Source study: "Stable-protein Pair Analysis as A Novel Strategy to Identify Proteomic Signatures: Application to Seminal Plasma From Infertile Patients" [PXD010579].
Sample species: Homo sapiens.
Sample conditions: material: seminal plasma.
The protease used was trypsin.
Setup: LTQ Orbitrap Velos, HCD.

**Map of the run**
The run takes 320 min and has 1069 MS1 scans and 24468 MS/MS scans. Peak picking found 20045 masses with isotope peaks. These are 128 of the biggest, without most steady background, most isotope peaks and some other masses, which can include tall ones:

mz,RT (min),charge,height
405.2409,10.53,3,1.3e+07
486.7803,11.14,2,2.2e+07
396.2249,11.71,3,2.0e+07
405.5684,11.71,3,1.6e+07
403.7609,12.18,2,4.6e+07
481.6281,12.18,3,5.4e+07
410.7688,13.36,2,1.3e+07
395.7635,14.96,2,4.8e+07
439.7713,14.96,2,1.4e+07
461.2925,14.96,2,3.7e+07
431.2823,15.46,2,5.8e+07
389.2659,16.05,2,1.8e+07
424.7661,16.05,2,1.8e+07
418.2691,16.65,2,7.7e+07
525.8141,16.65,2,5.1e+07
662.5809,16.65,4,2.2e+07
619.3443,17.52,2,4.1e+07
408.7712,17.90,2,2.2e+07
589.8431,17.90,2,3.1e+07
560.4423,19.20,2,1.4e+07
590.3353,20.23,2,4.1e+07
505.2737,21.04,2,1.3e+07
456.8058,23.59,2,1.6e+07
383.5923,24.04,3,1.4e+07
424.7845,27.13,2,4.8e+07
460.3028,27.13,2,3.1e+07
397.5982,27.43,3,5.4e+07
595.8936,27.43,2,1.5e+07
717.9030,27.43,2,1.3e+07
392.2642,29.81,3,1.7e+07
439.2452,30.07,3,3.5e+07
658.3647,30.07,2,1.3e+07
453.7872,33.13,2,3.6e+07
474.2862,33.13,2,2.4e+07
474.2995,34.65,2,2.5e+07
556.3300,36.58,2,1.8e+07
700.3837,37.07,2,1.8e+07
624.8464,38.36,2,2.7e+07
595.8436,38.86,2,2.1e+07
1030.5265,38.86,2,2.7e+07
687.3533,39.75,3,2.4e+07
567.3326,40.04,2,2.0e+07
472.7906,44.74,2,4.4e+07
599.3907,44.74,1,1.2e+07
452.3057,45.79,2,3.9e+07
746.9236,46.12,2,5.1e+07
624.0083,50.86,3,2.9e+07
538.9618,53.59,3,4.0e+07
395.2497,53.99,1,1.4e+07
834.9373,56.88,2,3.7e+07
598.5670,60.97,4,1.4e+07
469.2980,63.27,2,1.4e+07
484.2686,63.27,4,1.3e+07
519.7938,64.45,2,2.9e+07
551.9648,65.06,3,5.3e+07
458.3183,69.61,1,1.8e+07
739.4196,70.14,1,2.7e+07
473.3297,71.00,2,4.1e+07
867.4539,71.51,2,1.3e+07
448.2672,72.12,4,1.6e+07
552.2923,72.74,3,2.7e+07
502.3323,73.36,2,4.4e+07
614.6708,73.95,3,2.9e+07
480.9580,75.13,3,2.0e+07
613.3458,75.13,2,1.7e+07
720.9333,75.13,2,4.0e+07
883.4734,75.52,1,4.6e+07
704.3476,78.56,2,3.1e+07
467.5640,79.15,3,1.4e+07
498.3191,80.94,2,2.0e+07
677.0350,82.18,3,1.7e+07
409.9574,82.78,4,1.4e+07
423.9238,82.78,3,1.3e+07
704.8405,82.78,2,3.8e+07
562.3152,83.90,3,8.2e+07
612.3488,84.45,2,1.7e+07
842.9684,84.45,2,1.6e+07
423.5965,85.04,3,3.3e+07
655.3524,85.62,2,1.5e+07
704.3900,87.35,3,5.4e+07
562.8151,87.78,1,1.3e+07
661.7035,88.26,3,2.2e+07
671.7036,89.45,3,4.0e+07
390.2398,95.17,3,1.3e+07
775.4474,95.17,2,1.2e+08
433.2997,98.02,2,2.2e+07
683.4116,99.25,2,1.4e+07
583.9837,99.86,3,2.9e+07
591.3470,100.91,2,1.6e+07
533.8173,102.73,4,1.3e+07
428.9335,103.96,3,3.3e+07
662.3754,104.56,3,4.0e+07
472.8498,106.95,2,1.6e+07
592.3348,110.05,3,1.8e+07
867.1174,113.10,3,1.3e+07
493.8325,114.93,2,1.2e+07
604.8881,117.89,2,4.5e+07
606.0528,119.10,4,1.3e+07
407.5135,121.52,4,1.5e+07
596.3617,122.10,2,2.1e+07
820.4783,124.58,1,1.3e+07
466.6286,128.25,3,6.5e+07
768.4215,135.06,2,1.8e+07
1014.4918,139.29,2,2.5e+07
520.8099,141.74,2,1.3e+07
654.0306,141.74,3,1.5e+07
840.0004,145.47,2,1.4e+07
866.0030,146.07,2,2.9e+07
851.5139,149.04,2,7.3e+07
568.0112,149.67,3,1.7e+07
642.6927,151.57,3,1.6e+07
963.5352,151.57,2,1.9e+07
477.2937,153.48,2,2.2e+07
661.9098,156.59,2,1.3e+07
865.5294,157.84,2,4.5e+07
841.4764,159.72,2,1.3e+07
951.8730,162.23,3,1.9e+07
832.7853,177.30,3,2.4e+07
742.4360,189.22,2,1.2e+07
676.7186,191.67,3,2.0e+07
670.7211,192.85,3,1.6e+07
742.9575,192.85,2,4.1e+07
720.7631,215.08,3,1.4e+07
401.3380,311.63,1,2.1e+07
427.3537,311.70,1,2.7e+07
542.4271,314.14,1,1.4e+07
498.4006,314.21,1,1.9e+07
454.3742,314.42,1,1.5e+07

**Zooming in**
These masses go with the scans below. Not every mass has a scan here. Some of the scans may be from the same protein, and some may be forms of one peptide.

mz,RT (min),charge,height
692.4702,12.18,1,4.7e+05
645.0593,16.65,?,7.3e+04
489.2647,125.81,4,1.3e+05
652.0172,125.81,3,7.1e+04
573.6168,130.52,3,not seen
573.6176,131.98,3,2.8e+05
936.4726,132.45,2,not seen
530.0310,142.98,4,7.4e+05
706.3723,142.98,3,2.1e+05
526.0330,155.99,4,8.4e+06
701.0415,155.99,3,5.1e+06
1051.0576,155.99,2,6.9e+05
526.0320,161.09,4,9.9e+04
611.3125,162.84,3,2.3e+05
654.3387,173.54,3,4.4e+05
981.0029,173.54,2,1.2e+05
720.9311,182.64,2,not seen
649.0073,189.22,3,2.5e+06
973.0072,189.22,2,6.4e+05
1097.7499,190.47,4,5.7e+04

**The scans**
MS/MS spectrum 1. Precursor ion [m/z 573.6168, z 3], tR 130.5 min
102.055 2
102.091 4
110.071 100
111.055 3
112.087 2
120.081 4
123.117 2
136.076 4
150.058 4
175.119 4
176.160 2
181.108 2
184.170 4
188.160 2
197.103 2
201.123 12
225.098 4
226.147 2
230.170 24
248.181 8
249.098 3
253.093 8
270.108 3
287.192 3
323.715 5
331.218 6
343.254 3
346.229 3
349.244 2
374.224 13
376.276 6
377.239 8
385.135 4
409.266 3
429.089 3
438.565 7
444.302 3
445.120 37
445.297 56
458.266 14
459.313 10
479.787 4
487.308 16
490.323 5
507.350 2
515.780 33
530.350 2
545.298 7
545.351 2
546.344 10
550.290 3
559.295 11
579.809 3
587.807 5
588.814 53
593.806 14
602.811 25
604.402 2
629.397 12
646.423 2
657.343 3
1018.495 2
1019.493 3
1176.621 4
Peaks accounted for: y1 +M = 150.058; b1 +[TMT6plex]-F = 377.239; b2 +L = 490.323; b3 +R = 646.423; b3^2+ = 323.715; b6^2+ +PGD = 458.266; b7^2+ +D = 515.780; b8^2+ +S = 559.295; b9^2+ +S = 602.811; b3-NH3 = 629.397; b8-H2O^2+ = 550.290; b9-H2O^2+ = 593.806; a1 = 349.244; int. PGD = 270.108; int. PGDD = 385.135; imm. H = 110.071; imm. R-NH3 = 112.087; imm. F = 120.081; tag ion = 230.170
Suggested sequence: [TMT6plex]-FLRPGDDSSHDLM
Assignment confidence: 99%
Source protein: Prostate-specific antigen (KLK3, P07288)

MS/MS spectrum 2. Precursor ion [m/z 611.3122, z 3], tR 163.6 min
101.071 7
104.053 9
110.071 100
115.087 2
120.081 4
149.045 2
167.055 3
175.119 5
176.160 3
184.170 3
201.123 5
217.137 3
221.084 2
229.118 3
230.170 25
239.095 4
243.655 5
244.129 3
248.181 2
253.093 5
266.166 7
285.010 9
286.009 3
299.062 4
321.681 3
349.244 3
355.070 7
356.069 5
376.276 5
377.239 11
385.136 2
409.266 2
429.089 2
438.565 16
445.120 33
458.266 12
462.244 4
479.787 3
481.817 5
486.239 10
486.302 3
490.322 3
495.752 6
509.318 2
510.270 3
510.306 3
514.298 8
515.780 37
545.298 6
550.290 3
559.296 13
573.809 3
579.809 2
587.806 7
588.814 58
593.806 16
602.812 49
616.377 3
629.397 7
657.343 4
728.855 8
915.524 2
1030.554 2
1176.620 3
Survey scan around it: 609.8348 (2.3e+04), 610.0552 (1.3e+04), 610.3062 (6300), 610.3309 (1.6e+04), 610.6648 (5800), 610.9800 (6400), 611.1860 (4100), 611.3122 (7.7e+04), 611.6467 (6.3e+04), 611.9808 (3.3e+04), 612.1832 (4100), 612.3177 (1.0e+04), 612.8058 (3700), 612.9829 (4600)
Against scan 1, the neutral mass is about 113.09 Da heavier. Recurring here: scan 1's b1, b2, b6^2+, b7^2+, b8^2+ and b9^2+.
Peaks accounted for: b1 +[TMT6plex]-F = 377.239; b2 +L = 490.322; b6 = 915.524; b6^2+ = 458.266; b7 +D = 1030.554; b7^2+ = 515.780; b8^2+ +S = 559.296; b9^2+ +S = 602.812; b11^2+ +HD = 728.855; b3-NH3 = 629.397; b8-H2O^2+ = 550.290; b9-H2O^2+ = 593.806; a1 = 349.244; int. DL-CO = 201.123; int. DL = 229.118; int. HD = 253.093; int. PGDD = 385.136; imm. M = 104.053; imm. H = 110.071; imm. F = 120.081; tag ion = 230.170
Suggested sequence: [TMT6plex]-FLRPGDDSSHDLML
Assignment confidence: 98%
Source protein: Prostate-specific antigen (KLK3, P07288)

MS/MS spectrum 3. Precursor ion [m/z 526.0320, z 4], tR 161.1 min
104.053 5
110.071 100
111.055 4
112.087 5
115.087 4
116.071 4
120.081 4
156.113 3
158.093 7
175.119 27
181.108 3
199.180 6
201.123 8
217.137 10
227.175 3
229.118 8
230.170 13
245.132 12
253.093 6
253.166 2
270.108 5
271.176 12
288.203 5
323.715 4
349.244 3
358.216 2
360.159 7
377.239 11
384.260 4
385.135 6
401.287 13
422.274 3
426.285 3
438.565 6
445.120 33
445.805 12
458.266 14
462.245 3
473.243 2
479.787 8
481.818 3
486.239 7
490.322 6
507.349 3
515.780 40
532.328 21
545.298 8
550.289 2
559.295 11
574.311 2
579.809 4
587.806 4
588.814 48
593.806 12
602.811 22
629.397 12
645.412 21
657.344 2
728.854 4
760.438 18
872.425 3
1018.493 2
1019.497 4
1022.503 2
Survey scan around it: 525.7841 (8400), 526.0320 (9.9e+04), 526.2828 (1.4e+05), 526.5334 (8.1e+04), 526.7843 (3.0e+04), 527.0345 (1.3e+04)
Against scan 2, the neutral mass is about 269.18 Da heavier. Shared peaks include that scan's b1, b2, b6^2+, b7^2+, b8^2+, b9^2+ and b11^2+.
Peaks accounted for: y1 +R = 175.119; y2 +L = 288.203; y3 +L = 401.287; y4 +M = 532.328; y5 +L = 645.412; y6 +D = 760.438; b1 +[TMT6plex]-F = 377.239; b2 +L = 490.322; b3^2+ +R = 323.715; b6^2+ +PGD = 458.266; b7^2+ +D = 515.780; b8^2+ +S = 559.295; b9^2+ +S = 602.811; b11^2+ +HD = 728.854; b11^3+ = 486.239; y1-NH3 = 158.093; y2-NH3 = 271.176; y3-NH3 = 384.260; b3-NH3 = 629.397; b8-H2O^2+ = 550.289; a1 = 349.244; int. LL-CO = 199.180; int. DL-CO = 201.123; int. LM-CO = 217.137; int. LL = 227.175; int. DL = 229.118; int. LM = 245.132; int. HD = 253.093; int. PGD = 270.108; int. LML = 358.216; int. DLM = 360.159; int. PGDD = 385.135; int. DLML = 473.243; imm. M = 104.053; imm. H = 110.071; imm. R-NH3 = 112.087; imm. F = 120.081; tag ion = 230.170
Suggested sequence: [TMT6plex]-FLRPGDDSSHDLMLLR
Assignment confidence: 99%
Source protein: Prostate-specific antigen (KLK3, P07288)

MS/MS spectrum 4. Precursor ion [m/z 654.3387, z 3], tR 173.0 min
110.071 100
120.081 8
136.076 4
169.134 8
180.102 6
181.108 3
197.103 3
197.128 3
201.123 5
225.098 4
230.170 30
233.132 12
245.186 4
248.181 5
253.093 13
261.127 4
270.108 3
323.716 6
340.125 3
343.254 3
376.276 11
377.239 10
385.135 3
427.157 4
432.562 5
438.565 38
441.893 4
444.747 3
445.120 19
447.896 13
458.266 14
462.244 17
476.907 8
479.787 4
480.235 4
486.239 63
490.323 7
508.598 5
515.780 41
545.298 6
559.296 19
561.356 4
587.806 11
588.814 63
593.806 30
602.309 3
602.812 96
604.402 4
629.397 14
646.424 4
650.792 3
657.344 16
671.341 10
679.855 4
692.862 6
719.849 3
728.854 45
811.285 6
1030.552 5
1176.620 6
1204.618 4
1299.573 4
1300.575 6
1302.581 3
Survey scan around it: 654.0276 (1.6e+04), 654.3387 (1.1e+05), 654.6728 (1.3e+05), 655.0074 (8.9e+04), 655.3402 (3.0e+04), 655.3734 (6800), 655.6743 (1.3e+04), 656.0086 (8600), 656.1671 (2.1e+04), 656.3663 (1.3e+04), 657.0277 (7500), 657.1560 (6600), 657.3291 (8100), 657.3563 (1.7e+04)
Compared with scan 2, this peptide measures about 129.08 Da heavier. The peaks in common include scan 2's b1, b2, b6^2+, b7, b7^2+, b8^2+, b9^2+ and b11^2+.
Peaks accounted for: y2 +LL = 245.186; b1 +[TMT6plex]-F = 377.239; b2 +L = 490.323; b3 +R = 646.424; b3^2+ = 323.716; b6^2+ +PGD = 458.266; b7 +D = 1030.552; b7^2+ = 515.780; b8^2+ +S = 559.296; b9 +S = 1204.618; b9^2+ = 602.812; b10^2+ +H = 671.341; b11^2+ +D = 728.854; b3-NH3 = 629.397; b9-H2O^2+ = 593.806; b11-H2O^2+ = 719.849; a9 = 1176.620; int. SH-CO = 197.103; int. SH = 225.098; int. LM[Oxidation]-CO = 233.132; int. HD = 253.093; int. LM[Oxidation] = 261.127; int. PGD = 270.108; int. SHD = 340.125; int. PGDD = 385.135; int. DSSH = 427.157; imm. H = 110.071; imm. F = 120.081; tag ion = 230.170
Suggested sequence: [TMT6plex]-FLRPGDDSSHDLM[Oxidation]LL
Assignment confidence: 99%
Source protein: Prostate-specific antigen (KLK3, P07288)

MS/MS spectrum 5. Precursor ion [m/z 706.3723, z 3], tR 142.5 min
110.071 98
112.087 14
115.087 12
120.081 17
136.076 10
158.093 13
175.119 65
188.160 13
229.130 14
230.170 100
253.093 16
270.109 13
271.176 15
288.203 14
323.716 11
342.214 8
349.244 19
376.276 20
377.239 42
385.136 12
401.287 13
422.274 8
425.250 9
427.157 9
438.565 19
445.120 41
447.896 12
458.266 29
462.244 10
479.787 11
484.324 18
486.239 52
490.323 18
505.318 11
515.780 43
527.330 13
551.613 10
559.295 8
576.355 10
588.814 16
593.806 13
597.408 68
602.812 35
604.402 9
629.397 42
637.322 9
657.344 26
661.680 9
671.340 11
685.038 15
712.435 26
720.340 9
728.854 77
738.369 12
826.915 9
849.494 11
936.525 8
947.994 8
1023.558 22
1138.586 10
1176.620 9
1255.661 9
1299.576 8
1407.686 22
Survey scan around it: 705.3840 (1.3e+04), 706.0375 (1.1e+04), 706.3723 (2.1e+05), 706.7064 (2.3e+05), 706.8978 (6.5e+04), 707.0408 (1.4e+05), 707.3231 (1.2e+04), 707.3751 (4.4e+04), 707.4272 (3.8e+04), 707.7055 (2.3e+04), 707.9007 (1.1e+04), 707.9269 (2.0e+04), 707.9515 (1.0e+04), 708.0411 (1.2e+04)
Against scan 3, this peptide measures about 16.00 Da heavier. Shared peaks include that scan's b6^2+, b7^2+, b8^2+, b9^2+, b11^2+, y1, y2 and y3.
Peaks accounted for: y1 +R = 175.119; y2 +L = 288.203; y3 +L = 401.287; b1 +[TMT6plex]-F = 377.239; b2 +L = 490.323; b3^2+ +R = 323.716; b6^2+ +PGD = 458.266; b7^2+ +D = 515.780; b8^2+ +S = 559.295; b9^2+ +S = 602.812; b10^2+ +H = 671.340; b11^2+ +D = 728.854; y1-NH3 = 158.093; y2-NH3 = 271.176; y4-CH4SO = 484.324; y5-CH4SO = 597.408; y6-CH4SO = 712.435; y7-CH4SO = 849.494; y8-CH4SO = 936.525; y9-CH4SO = 1023.558; y10-CH4SO = 1138.586; y13-CH4SO = 1407.686; b3-NH3 = 629.397; b9-H2O^2+ = 593.806; b11-NH3^2+ = 720.340; a1 = 349.244; precursor-CH4SO^3+ = 685.038; int. HD = 253.093; int. PGD = 270.109; int. PGDD = 385.136; int. DSSH = 427.157; imm. H = 110.071; imm. R-NH3 = 112.087; imm. F = 120.081; tag ion = 230.170
Suggested sequence: [TMT6plex]-FLRPGDDSSHDLM[Oxidation]LLR
Assignment confidence: 99%
Source protein: Prostate-specific antigen (KLK3, P07288)

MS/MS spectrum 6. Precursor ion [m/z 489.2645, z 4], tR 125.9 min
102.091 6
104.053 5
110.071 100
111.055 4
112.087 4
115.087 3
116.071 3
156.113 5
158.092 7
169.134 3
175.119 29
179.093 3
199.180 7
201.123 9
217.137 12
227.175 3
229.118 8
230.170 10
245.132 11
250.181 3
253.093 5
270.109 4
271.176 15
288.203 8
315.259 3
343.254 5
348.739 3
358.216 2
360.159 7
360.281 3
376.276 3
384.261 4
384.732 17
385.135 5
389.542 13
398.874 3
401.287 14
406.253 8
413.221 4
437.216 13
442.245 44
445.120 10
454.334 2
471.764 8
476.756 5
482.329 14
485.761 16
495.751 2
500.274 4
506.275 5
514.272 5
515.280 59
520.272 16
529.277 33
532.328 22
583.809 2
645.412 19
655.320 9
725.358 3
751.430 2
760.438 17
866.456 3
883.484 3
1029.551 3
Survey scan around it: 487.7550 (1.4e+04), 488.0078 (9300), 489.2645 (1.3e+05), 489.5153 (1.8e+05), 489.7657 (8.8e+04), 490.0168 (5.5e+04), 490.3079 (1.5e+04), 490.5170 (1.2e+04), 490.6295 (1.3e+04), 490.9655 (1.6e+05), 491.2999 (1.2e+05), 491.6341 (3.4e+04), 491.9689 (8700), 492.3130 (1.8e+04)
Against scan 3, the neutral mass is about 147.07 Da lighter. The peaks in common include scan 3's y1, y2, y3, y4, y5 and y6. Shifted by that mass, divided by the ion's charge: that scan's b2 to 343.254 (b1 here), b3^2+ to 250.181 (b2^2+ here), b6^2+ to 384.732 (b5^2+ here), b7^2+ to 442.245 (b6^2+ here), b8^2+ to 485.761 (b7^2+ here).
Peaks accounted for: y1 +R = 175.119; y2 +L = 288.203; y3 +L = 401.287; y4 +M = 532.328; y5 +L = 645.412; y6 +D = 760.438; b1 +[TMT6plex]-L = 343.254; b2^2+ +R = 250.181; b5^2+ +PGD = 384.732; b6 +D = 883.484; b6^2+ = 442.245; b7^2+ +S = 485.761; b8^2+ +S = 529.277; b9^3+ +H = 398.874; b10^2+ +D = 655.320; b10^3+ = 437.216; y1-NH3 = 158.092; y2-NH3 = 271.176; y3-NH3 = 384.261; b2-NH3 = 482.329; b5-NH3 = 751.430; b6-NH3 = 866.456; b7-H2O^2+ = 476.756; b8-H2O^2+ = 520.272; a1 = 315.259; int. LL-CO = 199.180; int. DL-CO = 201.123; int. LM-CO = 217.137; int. LL = 227.175; int. DL = 229.118; int. LM = 245.132; int. HD = 253.093; int. PGD = 270.109; int. LML = 358.216; int. DLM = 360.159; int. PGDD = 385.135; imm. M = 104.053; imm. H = 110.071; imm. R-NH3 = 112.087; tag ion = 230.170
Suggested sequence: [TMT6plex]-LRPGDDSSHDLMLLR
Assignment confidence: 99%
Source protein: Prostate-specific antigen (KLK3, P07288)

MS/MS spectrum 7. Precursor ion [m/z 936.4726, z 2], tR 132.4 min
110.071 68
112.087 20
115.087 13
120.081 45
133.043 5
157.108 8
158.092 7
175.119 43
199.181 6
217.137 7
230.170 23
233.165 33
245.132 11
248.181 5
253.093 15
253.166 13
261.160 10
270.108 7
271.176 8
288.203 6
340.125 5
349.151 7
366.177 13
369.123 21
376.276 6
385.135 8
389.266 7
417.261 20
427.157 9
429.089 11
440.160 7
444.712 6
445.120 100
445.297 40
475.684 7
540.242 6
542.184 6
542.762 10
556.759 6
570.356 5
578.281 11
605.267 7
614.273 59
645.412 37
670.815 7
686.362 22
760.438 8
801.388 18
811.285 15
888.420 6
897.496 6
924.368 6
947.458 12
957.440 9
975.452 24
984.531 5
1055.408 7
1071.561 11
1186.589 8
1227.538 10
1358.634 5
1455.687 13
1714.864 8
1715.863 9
Against scan 3, the neutral mass is about 229.17 Da lighter. Shared peaks include scan 3's y1, y2, y5 and y6. Shifted by that mass, divided by the ion's charge: that scan's b2 to 261.160, b8^2+ to 444.712, b11^2+ to 614.273.
Peaks accounted for: y1 +R = 175.119; y2 +L = 288.203; y5 +LML = 645.412; y6 +D = 760.438; y7 +H = 897.496; y8 +S = 984.531; y9 +S = 1071.561; y10 +D = 1186.589; y12 +GD = 1358.634; y13 +P = 1455.687; b2 +FL = 261.160; b3 +R = 417.261; b6 +PGD = 686.362; b7 +D = 801.388; b8 +S = 888.420; b8^2+ = 444.712; b9 +S = 975.452; b10^2+ +H = 556.759; b11 +D = 1227.538; b11^2+ = 614.273; b12^2+ +L = 670.815; y1-H2O = 157.108; y1-NH3 = 158.092; y2-NH3 = 271.176; b9-H2O = 957.440; b11-H2O^2+ = 605.267; a2 = 233.165; a3 = 389.266; a9 = 947.458; int. LM-CO = 217.137; int. LM = 245.132; int. HD = 253.093; int. PGD = 270.108; int. SHD = 340.125; int. HDL = 366.177; int. PGDD = 385.135; int. DSSH = 427.157; imm. H = 110.071; imm. R-NH3 = 112.087; imm. F = 120.081
Suggested sequence: FLRPGDDSSHDLMLLR
Assignment confidence: 99%
Source protein: Prostate-specific antigen (KLK3, P07288)

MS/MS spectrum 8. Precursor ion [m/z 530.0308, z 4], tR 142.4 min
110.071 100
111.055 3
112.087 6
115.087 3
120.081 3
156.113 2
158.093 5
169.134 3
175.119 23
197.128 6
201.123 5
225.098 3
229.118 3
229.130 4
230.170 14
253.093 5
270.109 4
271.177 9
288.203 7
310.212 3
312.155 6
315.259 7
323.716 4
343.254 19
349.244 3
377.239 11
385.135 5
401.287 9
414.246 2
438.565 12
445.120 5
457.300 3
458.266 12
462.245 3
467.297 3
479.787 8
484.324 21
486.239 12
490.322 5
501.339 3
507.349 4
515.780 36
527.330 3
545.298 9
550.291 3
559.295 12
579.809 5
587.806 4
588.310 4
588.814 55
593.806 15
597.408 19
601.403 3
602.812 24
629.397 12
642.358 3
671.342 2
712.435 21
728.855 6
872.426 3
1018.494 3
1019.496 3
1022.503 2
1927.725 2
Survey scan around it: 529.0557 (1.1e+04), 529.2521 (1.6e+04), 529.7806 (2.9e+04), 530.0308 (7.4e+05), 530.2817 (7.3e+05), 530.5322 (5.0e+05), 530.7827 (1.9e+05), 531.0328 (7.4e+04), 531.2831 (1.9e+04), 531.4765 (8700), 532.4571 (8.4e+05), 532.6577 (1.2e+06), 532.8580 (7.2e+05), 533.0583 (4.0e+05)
The same neutral mass as scan 5, at another charge and at about the same time. The peaks in common include that scan's b7^2+, b8^2+, b9^2+, b10^2+, b11^2+, y1, y2 and y3.
Peaks accounted for: y1 +R = 175.119; y2 +L = 288.203; y3 +L = 401.287; b1 +[TMT6plex]-F = 377.239; b2 +L = 490.322; b3^2+ +R = 323.716; b6^2+ +PGD = 458.266; b7^2+ +D = 515.780; b8^2+ +S = 559.295; b9^2+ +S = 602.812; b10^2+ +H = 671.342; b11^2+ +D = 728.855; b11^3+ = 486.239; y1-NH3 = 158.093; y2-NH3 = 271.177; y4-CH4SO = 484.324; y5-CH4SO = 597.408; y6-CH4SO = 712.435; b3-NH3 = 629.397; b8-H2O^2+ = 550.291; b9-H2O^2+ = 593.806; a1 = 349.244; int. DL-CO = 201.123; int. SH = 225.098; int. DL = 229.118; int. HD = 253.093; int. PGD = 270.109; int. PGDD = 385.135; imm. H = 110.071; imm. R-NH3 = 112.087; imm. F = 120.081; tag ion = 230.170
Suggested sequence: [TMT6plex]-FLRPGDDSSHDLM[Oxidation]LLR
Assignment confidence: 99%
Source protein: Prostate-specific antigen (KLK3, P07288)

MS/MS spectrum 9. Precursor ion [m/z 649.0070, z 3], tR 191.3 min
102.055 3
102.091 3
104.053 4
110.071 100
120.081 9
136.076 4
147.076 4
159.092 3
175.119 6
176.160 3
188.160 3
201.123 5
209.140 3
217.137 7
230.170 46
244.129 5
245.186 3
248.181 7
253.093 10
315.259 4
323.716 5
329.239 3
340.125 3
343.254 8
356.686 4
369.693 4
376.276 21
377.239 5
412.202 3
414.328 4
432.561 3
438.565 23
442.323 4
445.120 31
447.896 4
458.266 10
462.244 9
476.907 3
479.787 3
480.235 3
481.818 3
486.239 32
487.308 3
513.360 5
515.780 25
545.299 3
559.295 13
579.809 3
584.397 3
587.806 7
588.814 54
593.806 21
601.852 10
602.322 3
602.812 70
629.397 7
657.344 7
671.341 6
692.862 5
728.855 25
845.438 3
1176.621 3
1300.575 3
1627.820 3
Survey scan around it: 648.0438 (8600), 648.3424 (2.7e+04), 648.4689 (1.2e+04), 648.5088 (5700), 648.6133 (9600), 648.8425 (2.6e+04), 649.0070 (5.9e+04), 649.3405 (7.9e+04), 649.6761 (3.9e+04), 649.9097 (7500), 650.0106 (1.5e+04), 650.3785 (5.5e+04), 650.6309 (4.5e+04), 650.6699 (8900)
Compared with scan 4, this peptide measures about 16.00 Da lighter. Shared peaks include that scan's b3^2+, b6^2+, b7^2+, b8^2+, b9^2+, b10^2+, b11^2+ and y2.
Peaks accounted for: y2 +LL = 245.186; b1 +[TMT6plex]-F = 377.239; b3^2+ +LR = 323.716; b6^2+ +PGD = 458.266; b7^2+ +D = 515.780; b8^2+ +S = 559.295; b9^2+ +S = 602.812; b10^2+ +H = 671.341; b11^2+ +D = 728.855; b3-NH3 = 629.397; b9-H2O^2+ = 593.806; int. HD = 253.093; int. SHD = 340.125; imm. M = 104.053; imm. H = 110.071; imm. F = 120.081; tag ion = 230.170
Suggested sequence: [TMT6plex]-FLRPGDDSSHDLMLL
Assignment confidence: 99%
Source protein: Prostate-specific antigen (KLK3, P07288)

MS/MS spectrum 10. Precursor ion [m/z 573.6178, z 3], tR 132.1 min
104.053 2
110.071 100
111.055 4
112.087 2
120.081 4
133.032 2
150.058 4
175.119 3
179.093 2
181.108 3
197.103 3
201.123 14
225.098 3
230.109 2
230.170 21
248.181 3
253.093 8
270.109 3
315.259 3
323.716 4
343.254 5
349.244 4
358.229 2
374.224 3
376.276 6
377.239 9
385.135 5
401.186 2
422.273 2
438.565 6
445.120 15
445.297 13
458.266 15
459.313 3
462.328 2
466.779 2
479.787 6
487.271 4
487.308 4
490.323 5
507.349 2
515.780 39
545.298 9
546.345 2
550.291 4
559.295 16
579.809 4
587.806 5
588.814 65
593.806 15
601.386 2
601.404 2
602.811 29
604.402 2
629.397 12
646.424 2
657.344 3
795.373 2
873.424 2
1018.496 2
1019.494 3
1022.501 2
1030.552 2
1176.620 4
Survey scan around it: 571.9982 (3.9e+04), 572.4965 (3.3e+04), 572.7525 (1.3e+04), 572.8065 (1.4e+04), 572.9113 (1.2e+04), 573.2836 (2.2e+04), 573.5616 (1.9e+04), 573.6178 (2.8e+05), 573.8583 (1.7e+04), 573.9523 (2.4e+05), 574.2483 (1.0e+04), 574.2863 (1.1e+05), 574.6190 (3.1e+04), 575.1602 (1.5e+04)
Same precursor as scan 1, but 2 min later. The peaks in common include that scan's b2, b3, b3^2+, b6^2+, b7^2+, b8^2+, b9^2+ and y1.
Peaks accounted for: y1 +M = 150.058; b1 +[TMT6plex]-F = 377.239; b2 +L = 490.323; b3 +R = 646.424; b3^2+ = 323.716; b6^2+ +PGD = 458.266; b7 +D = 1030.552; b7^2+ = 515.780; b8^2+ +S = 559.295; b9^2+ +S = 602.811; b3-NH3 = 629.397; b8-H2O^2+ = 550.291; b9-H2O^2+ = 593.806; a1 = 349.244; a2 = 462.328; int. SH-CO = 197.103; int. SH = 225.098; int. HD = 253.093; int. PGD = 270.109; int. PGDD = 385.135; imm. M = 104.053; imm. H = 110.071; imm. R-NH3 = 112.087; imm. F = 120.081; tag ion = 230.170
Suggested sequence: [TMT6plex]-FLRPGDDSSHDLM
Assignment confidence: 99%
Source protein: Prostate-specific antigen (KLK3, P07288)

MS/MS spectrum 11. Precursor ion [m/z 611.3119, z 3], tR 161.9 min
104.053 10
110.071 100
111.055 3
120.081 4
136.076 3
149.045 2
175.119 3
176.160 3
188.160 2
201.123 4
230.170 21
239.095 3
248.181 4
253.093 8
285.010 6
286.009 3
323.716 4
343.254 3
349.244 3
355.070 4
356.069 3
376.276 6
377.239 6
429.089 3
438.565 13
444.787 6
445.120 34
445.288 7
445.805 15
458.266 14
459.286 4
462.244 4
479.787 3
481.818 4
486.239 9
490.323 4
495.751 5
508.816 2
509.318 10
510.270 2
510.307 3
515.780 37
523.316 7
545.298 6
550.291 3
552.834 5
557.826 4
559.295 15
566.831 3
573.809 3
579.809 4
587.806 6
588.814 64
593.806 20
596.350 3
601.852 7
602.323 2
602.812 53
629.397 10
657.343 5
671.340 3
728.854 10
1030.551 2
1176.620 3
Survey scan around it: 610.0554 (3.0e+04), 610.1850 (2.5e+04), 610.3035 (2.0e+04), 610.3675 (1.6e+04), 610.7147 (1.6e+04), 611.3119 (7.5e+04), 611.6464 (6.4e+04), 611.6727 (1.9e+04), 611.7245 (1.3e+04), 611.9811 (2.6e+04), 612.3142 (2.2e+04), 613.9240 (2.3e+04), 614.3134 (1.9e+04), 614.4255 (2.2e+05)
The same precursor as scan 2, but 2 min earlier. Recurring here: scan 2's b1, b2, b6^2+, b7, b7^2+, b8^2+, b9^2+ and b11^2+.
Peaks accounted for: b1 +[TMT6plex]-F = 377.239; b2 +L = 490.323; b3^2+ +R = 323.716; b6^2+ +PGD = 458.266; b7 +D = 1030.551; b7^2+ = 515.780; b8^2+ +S = 559.295; b9^2+ +S = 602.812; b10^2+ +H = 671.340; b11^2+ +D = 728.854; b3-NH3 = 629.397; b8-H2O^2+ = 550.291; b9-H2O^2+ = 593.806; a1 = 349.244; int. HD = 253.093; imm. M = 104.053; imm. H = 110.071; imm. F = 120.081; tag ion = 230.170
Suggested sequence: [TMT6plex]-FLRPGDDSSHDLML
Assignment confidence: 99%
Source protein: Prostate-specific antigen (KLK3, P07288)

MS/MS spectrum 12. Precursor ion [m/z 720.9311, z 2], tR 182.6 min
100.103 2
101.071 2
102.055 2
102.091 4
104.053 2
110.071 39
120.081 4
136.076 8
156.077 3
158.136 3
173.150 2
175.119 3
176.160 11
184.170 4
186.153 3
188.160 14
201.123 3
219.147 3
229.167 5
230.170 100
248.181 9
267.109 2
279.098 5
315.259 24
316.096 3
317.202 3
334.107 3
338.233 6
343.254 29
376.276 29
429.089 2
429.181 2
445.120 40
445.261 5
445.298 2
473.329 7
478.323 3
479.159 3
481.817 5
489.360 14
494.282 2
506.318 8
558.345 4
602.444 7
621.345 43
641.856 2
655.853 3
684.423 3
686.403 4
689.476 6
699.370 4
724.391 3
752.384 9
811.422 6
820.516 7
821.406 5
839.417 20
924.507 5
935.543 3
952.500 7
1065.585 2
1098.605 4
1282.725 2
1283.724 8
Peaks accounted for: y1 +K[TMT6plex] = 376.276; y2 +L = 489.360; y3 +L = 602.444; y4 +S = 689.476; y5 +M = 820.516; y6 +D = 935.543; y7 +Y = 1098.605; b1 +[TMT6plex]-L = 343.254; b2 +Y = 506.318; b3 +D = 621.345; b4 +M = 752.384; b5 +S = 839.417; b6 +L = 952.500; b7 +L = 1065.585; b5-H2O = 821.406; a1 = 315.259; a2 = 478.323; a4 = 724.391; a5 = 811.422; a6 = 924.507; int. DMS-H2O = 316.096; int. DMS = 334.107; imm. M = 104.053; imm. Y = 136.076; tag ion = 230.170
Suggested sequence: [TMT6plex]-LYDMSLLK[TMT6plex]
Assignment confidence: 99%
Source protein: Prostate-specific antigen (KLK3, P07288)

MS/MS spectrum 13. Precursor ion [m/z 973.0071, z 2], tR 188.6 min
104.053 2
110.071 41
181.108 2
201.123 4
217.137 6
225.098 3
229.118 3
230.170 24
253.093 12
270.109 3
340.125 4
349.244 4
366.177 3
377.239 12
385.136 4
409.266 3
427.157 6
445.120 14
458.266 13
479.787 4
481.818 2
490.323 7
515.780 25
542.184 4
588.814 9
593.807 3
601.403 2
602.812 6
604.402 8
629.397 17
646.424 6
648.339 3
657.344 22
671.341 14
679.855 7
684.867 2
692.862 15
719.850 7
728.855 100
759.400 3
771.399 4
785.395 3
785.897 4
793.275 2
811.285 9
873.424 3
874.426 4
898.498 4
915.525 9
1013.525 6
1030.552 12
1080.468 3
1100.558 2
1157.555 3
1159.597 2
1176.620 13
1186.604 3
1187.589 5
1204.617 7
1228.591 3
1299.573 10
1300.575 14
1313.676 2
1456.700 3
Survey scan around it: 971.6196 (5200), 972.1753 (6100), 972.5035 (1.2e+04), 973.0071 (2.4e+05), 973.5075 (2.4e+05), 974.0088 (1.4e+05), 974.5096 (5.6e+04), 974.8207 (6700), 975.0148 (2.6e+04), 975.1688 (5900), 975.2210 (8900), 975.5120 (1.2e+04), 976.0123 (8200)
Same neutral mass as scan 9, at another charge, but 3 min earlier. Shared peaks include scan 9's b1, b7^2+, b9^2+, b10^2+ and b11^2+.
Peaks accounted for: b1 +[TMT6plex]-F = 377.239; b2 +L = 490.323; b3 +R = 646.424; b6 +PGD = 915.525; b7 +D = 1030.552; b7^2+ = 515.780; b9 +SS = 1204.617; b9^2+ = 602.812; b10^2+ +H = 671.341; b11 +D = 1456.700; b11^2+ = 728.855; b12^2+ +L = 785.395; b3-NH3 = 629.397; b6-NH3 = 898.498; b7-NH3 = 1013.525; b8-NH3 = 1100.558; b9-H2O = 1186.604; b9-NH3 = 1187.589; b9-H2O^2+ = 593.807; b11-H2O^2+ = 719.850; a1 = 349.244; a9 = 1176.620; int. DL-CO = 201.123; int. SH = 225.098; int. DL = 229.118; int. HD = 253.093; int. PGD = 270.109; int. SHD = 340.125; int. HDL = 366.177; int. PGDD = 385.136; int. DSSH = 427.157; imm. M = 104.053; imm. H = 110.071; tag ion = 230.170; b12^2+ 13C = 785.897
Suggested sequence: [TMT6plex]-FLRPGDDSSHDLMLL
Assignment confidence: 99%
Source protein: Prostate-specific antigen (KLK3, P07288)

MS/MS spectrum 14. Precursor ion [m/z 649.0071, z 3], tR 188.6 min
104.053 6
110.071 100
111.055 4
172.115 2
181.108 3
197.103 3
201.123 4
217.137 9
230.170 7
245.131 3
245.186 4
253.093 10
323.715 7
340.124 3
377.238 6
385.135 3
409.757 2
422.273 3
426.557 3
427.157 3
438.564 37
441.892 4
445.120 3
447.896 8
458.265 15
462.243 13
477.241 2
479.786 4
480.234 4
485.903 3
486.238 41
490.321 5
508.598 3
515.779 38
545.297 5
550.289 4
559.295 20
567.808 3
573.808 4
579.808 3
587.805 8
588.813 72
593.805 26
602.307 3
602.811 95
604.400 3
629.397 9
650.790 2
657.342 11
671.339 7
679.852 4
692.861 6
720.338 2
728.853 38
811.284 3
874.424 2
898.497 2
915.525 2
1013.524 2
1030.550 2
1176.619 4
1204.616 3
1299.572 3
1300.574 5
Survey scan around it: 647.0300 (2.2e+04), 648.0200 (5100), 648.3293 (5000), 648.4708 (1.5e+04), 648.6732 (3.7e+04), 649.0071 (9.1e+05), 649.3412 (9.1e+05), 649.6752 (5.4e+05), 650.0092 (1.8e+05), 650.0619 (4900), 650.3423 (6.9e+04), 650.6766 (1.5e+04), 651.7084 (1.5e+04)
The same neutral mass as scan 13, in a different charge state and at about the same time. Shared peaks include scan 13's b2, b6, b7, b7^2+, b9, b9^2+, b10^2+ and b11^2+.
Peaks accounted for: y2 +LL = 245.186; y13^3+ = 485.903; b1 +[TMT6plex]-F = 377.238; b2 +L = 490.321; b3^2+ +R = 323.715; b6 +PGD = 915.525; b6^2+ = 458.265; b7 +D = 1030.550; b7^2+ = 515.779; b8^2+ +S = 559.295; b9 +S = 1204.616; b9^2+ = 602.811; b10^2+ +H = 671.339; b11^2+ +D = 728.853; b3-NH3 = 629.397; b6-NH3 = 898.497; b7-NH3 = 1013.524; b8-H2O^2+ = 550.289; b9-H2O^2+ = 593.805; b11-NH3^2+ = 720.338; a9 = 1176.619; int. LM-CO = 217.137; int. LM = 245.131; int. HD = 253.093; int. SHD = 340.124; int. PGDD = 385.135; int. DSSH = 427.157; imm. M = 104.053; imm. H = 110.071; tag ion = 230.170
Suggested sequence: [TMT6plex]-FLRPGDDSSHDLMLL
Assignment confidence: 99%
Source protein: Prostate-specific antigen (KLK3, P07288)

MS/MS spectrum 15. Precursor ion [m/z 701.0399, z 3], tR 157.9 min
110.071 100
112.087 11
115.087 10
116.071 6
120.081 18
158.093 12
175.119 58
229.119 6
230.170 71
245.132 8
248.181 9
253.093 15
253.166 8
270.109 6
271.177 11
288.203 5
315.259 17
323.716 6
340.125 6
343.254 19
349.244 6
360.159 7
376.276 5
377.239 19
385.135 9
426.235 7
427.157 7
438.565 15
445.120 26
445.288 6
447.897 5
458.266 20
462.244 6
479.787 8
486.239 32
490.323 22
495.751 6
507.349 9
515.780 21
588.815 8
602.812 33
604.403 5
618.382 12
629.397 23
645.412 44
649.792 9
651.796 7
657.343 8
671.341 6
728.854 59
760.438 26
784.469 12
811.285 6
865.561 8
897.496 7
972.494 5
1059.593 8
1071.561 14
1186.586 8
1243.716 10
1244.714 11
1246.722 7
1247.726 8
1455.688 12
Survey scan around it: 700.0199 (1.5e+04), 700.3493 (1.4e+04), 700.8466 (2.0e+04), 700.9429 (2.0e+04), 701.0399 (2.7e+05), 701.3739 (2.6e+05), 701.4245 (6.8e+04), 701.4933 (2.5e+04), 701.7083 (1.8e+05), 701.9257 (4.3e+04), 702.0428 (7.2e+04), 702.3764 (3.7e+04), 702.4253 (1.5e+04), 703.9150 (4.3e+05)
Same neutral mass as scan 3, in a different charge state, but 3 min earlier. Recurring here: scan 3's b6^2+, b7^2+, b9^2+, b11^2+, y1, y2, y5 and y6.
Peaks accounted for: y1 +R = 175.119; y2 +L = 288.203; y5 +LML = 645.412; y6 +D = 760.438; y7 +H = 897.496; y9 +SS = 1071.561; y10 +D = 1186.586; y13 +PGD = 1455.688; b1 +[TMT6plex]-F = 377.239; b2 +L = 490.323; b3^2+ +R = 323.716; b6^2+ +PGD = 458.266; b7^2+ +D = 515.780; b9^2+ +SS = 602.812; b10^2+ +H = 671.341; b11^2+ +D = 728.854; y1-NH3 = 158.093; y2-NH3 = 271.177; b3-NH3 = 629.397; a1 = 349.244; int. DL = 229.119; int. LM = 245.132; int. HD = 253.093; int. PGD = 270.109; int. SHD = 340.125; int. DLM = 360.159; int. PGDD = 385.135; int. DSSH = 427.157; imm. H = 110.071; imm. R-NH3 = 112.087; imm. F = 120.081; tag ion = 230.170
Suggested sequence: [TMT6plex]-FLRPGDDSSHDLMLLR
Assignment confidence: 99%
Source protein: Prostate-specific antigen (KLK3, P07288)

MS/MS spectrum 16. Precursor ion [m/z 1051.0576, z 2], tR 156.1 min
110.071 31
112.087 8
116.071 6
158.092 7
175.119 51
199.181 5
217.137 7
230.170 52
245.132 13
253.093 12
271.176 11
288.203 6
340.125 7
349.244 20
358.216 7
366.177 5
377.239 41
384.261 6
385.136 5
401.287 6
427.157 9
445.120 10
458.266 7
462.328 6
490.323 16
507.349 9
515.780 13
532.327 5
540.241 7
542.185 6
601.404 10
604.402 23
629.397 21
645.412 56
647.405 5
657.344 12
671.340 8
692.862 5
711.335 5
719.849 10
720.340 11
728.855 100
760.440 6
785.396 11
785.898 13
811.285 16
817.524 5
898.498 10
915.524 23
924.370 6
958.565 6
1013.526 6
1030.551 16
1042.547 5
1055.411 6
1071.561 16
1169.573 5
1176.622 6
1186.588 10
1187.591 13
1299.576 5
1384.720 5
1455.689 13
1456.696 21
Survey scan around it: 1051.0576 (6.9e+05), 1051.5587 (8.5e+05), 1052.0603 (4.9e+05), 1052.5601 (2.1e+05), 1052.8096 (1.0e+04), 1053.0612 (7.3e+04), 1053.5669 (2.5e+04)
Same neutral mass as scan 3, at another charge, but 5 min earlier. The peaks in common include scan 3's b2, b11^2+, y1, y2, y3, y4, y5 and y6.
Peaks accounted for: y1 +R = 175.119; y2 +L = 288.203; y3 +L = 401.287; y4 +M = 532.327; y5 +L = 645.412; y6 +D = 760.440; y9 +SSH = 1071.561; y10 +D = 1186.588; y13 +PGD = 1455.689; b1 +[TMT6plex]-F = 377.239; b2 +L = 490.323; b6 = 915.524; b7 +D = 1030.551; b10^2+ +SSH = 671.340; b11 +D = 1456.696; b11^2+ = 728.855; b12^2+ +L = 785.396; y1-NH3 = 158.092; y2-NH3 = 271.176; y3-NH3 = 384.261; b3-NH3 = 629.397; b6-NH3 = 898.498; b7-NH3 = 1013.526; b9-NH3 = 1187.591; b11-H2O^2+ = 719.849; b11-NH3^2+ = 720.340; a1 = 349.244; a2 = 462.328; precursor-NH3^2+ = 1042.547; int. LM-CO = 217.137; int. LM = 245.132; int. HD = 253.093; int. SHD = 340.125; int. LML = 358.216; int. HDL = 366.177; int. PGDD = 385.136; int. DSSH = 427.157; imm. H = 110.071; imm. R-NH3 = 112.087; tag ion = 230.170; b12^2+ 13C = 785.898
Suggested sequence: [TMT6plex]-FLRPGDDSSHDLMLLR
Assignment confidence: 99%
Source protein: Prostate-specific antigen (KLK3, P07288)

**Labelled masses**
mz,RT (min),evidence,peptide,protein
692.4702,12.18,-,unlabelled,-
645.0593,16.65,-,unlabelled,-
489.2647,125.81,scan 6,[TMT6plex]-LRPGDDSSHDLMLLR,KLK3
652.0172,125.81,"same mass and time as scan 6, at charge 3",[TMT6plex]-LRPGDDSSHDLMLLR,KLK3
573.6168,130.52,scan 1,[TMT6plex]-FLRPGDDSSHDLM,KLK3
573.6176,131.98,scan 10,[TMT6plex]-FLRPGDDSSHDLM,KLK3
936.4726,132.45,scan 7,FLRPGDDSSHDLMLLR,KLK3
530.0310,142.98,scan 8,[TMT6plex]-FLRPGDDSSHDLM[Oxidation]LLR,KLK3
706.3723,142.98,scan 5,[TMT6plex]-FLRPGDDSSHDLM[Oxidation]LLR,KLK3
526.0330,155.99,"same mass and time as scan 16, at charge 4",[TMT6plex]-FLRPGDDSSHDLMLLR,KLK3
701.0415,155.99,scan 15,[TMT6plex]-FLRPGDDSSHDLMLLR,KLK3
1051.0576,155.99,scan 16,[TMT6plex]-FLRPGDDSSHDLMLLR,KLK3
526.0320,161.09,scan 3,[TMT6plex]-FLRPGDDSSHDLMLLR,KLK3
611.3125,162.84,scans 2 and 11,[TMT6plex]-FLRPGDDSSHDLML,KLK3
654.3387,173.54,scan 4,[TMT6plex]-FLRPGDDSSHDLM[Oxidation]LL,KLK3
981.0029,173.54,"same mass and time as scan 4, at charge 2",[TMT6plex]-FLRPGDDSSHDLM[Oxidation]LL,KLK3
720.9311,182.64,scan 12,[TMT6plex]-LYDMSLLK[TMT6plex],KLK3
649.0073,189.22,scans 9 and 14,[TMT6plex]-FLRPGDDSSHDLMLL,KLK3
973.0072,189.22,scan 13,[TMT6plex]-FLRPGDDSSHDLMLL,KLK3
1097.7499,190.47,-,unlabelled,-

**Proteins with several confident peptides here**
- Scans 1, 2, 3, 4, 5, 6, 7, 8, 9, 10, 11, 12, 13, 14, 15 and 16: 6 peptides of Prostate-specific antigen (KLK3, P07288). These scans cover residues 100-107 and 110-125 of its 261 residues.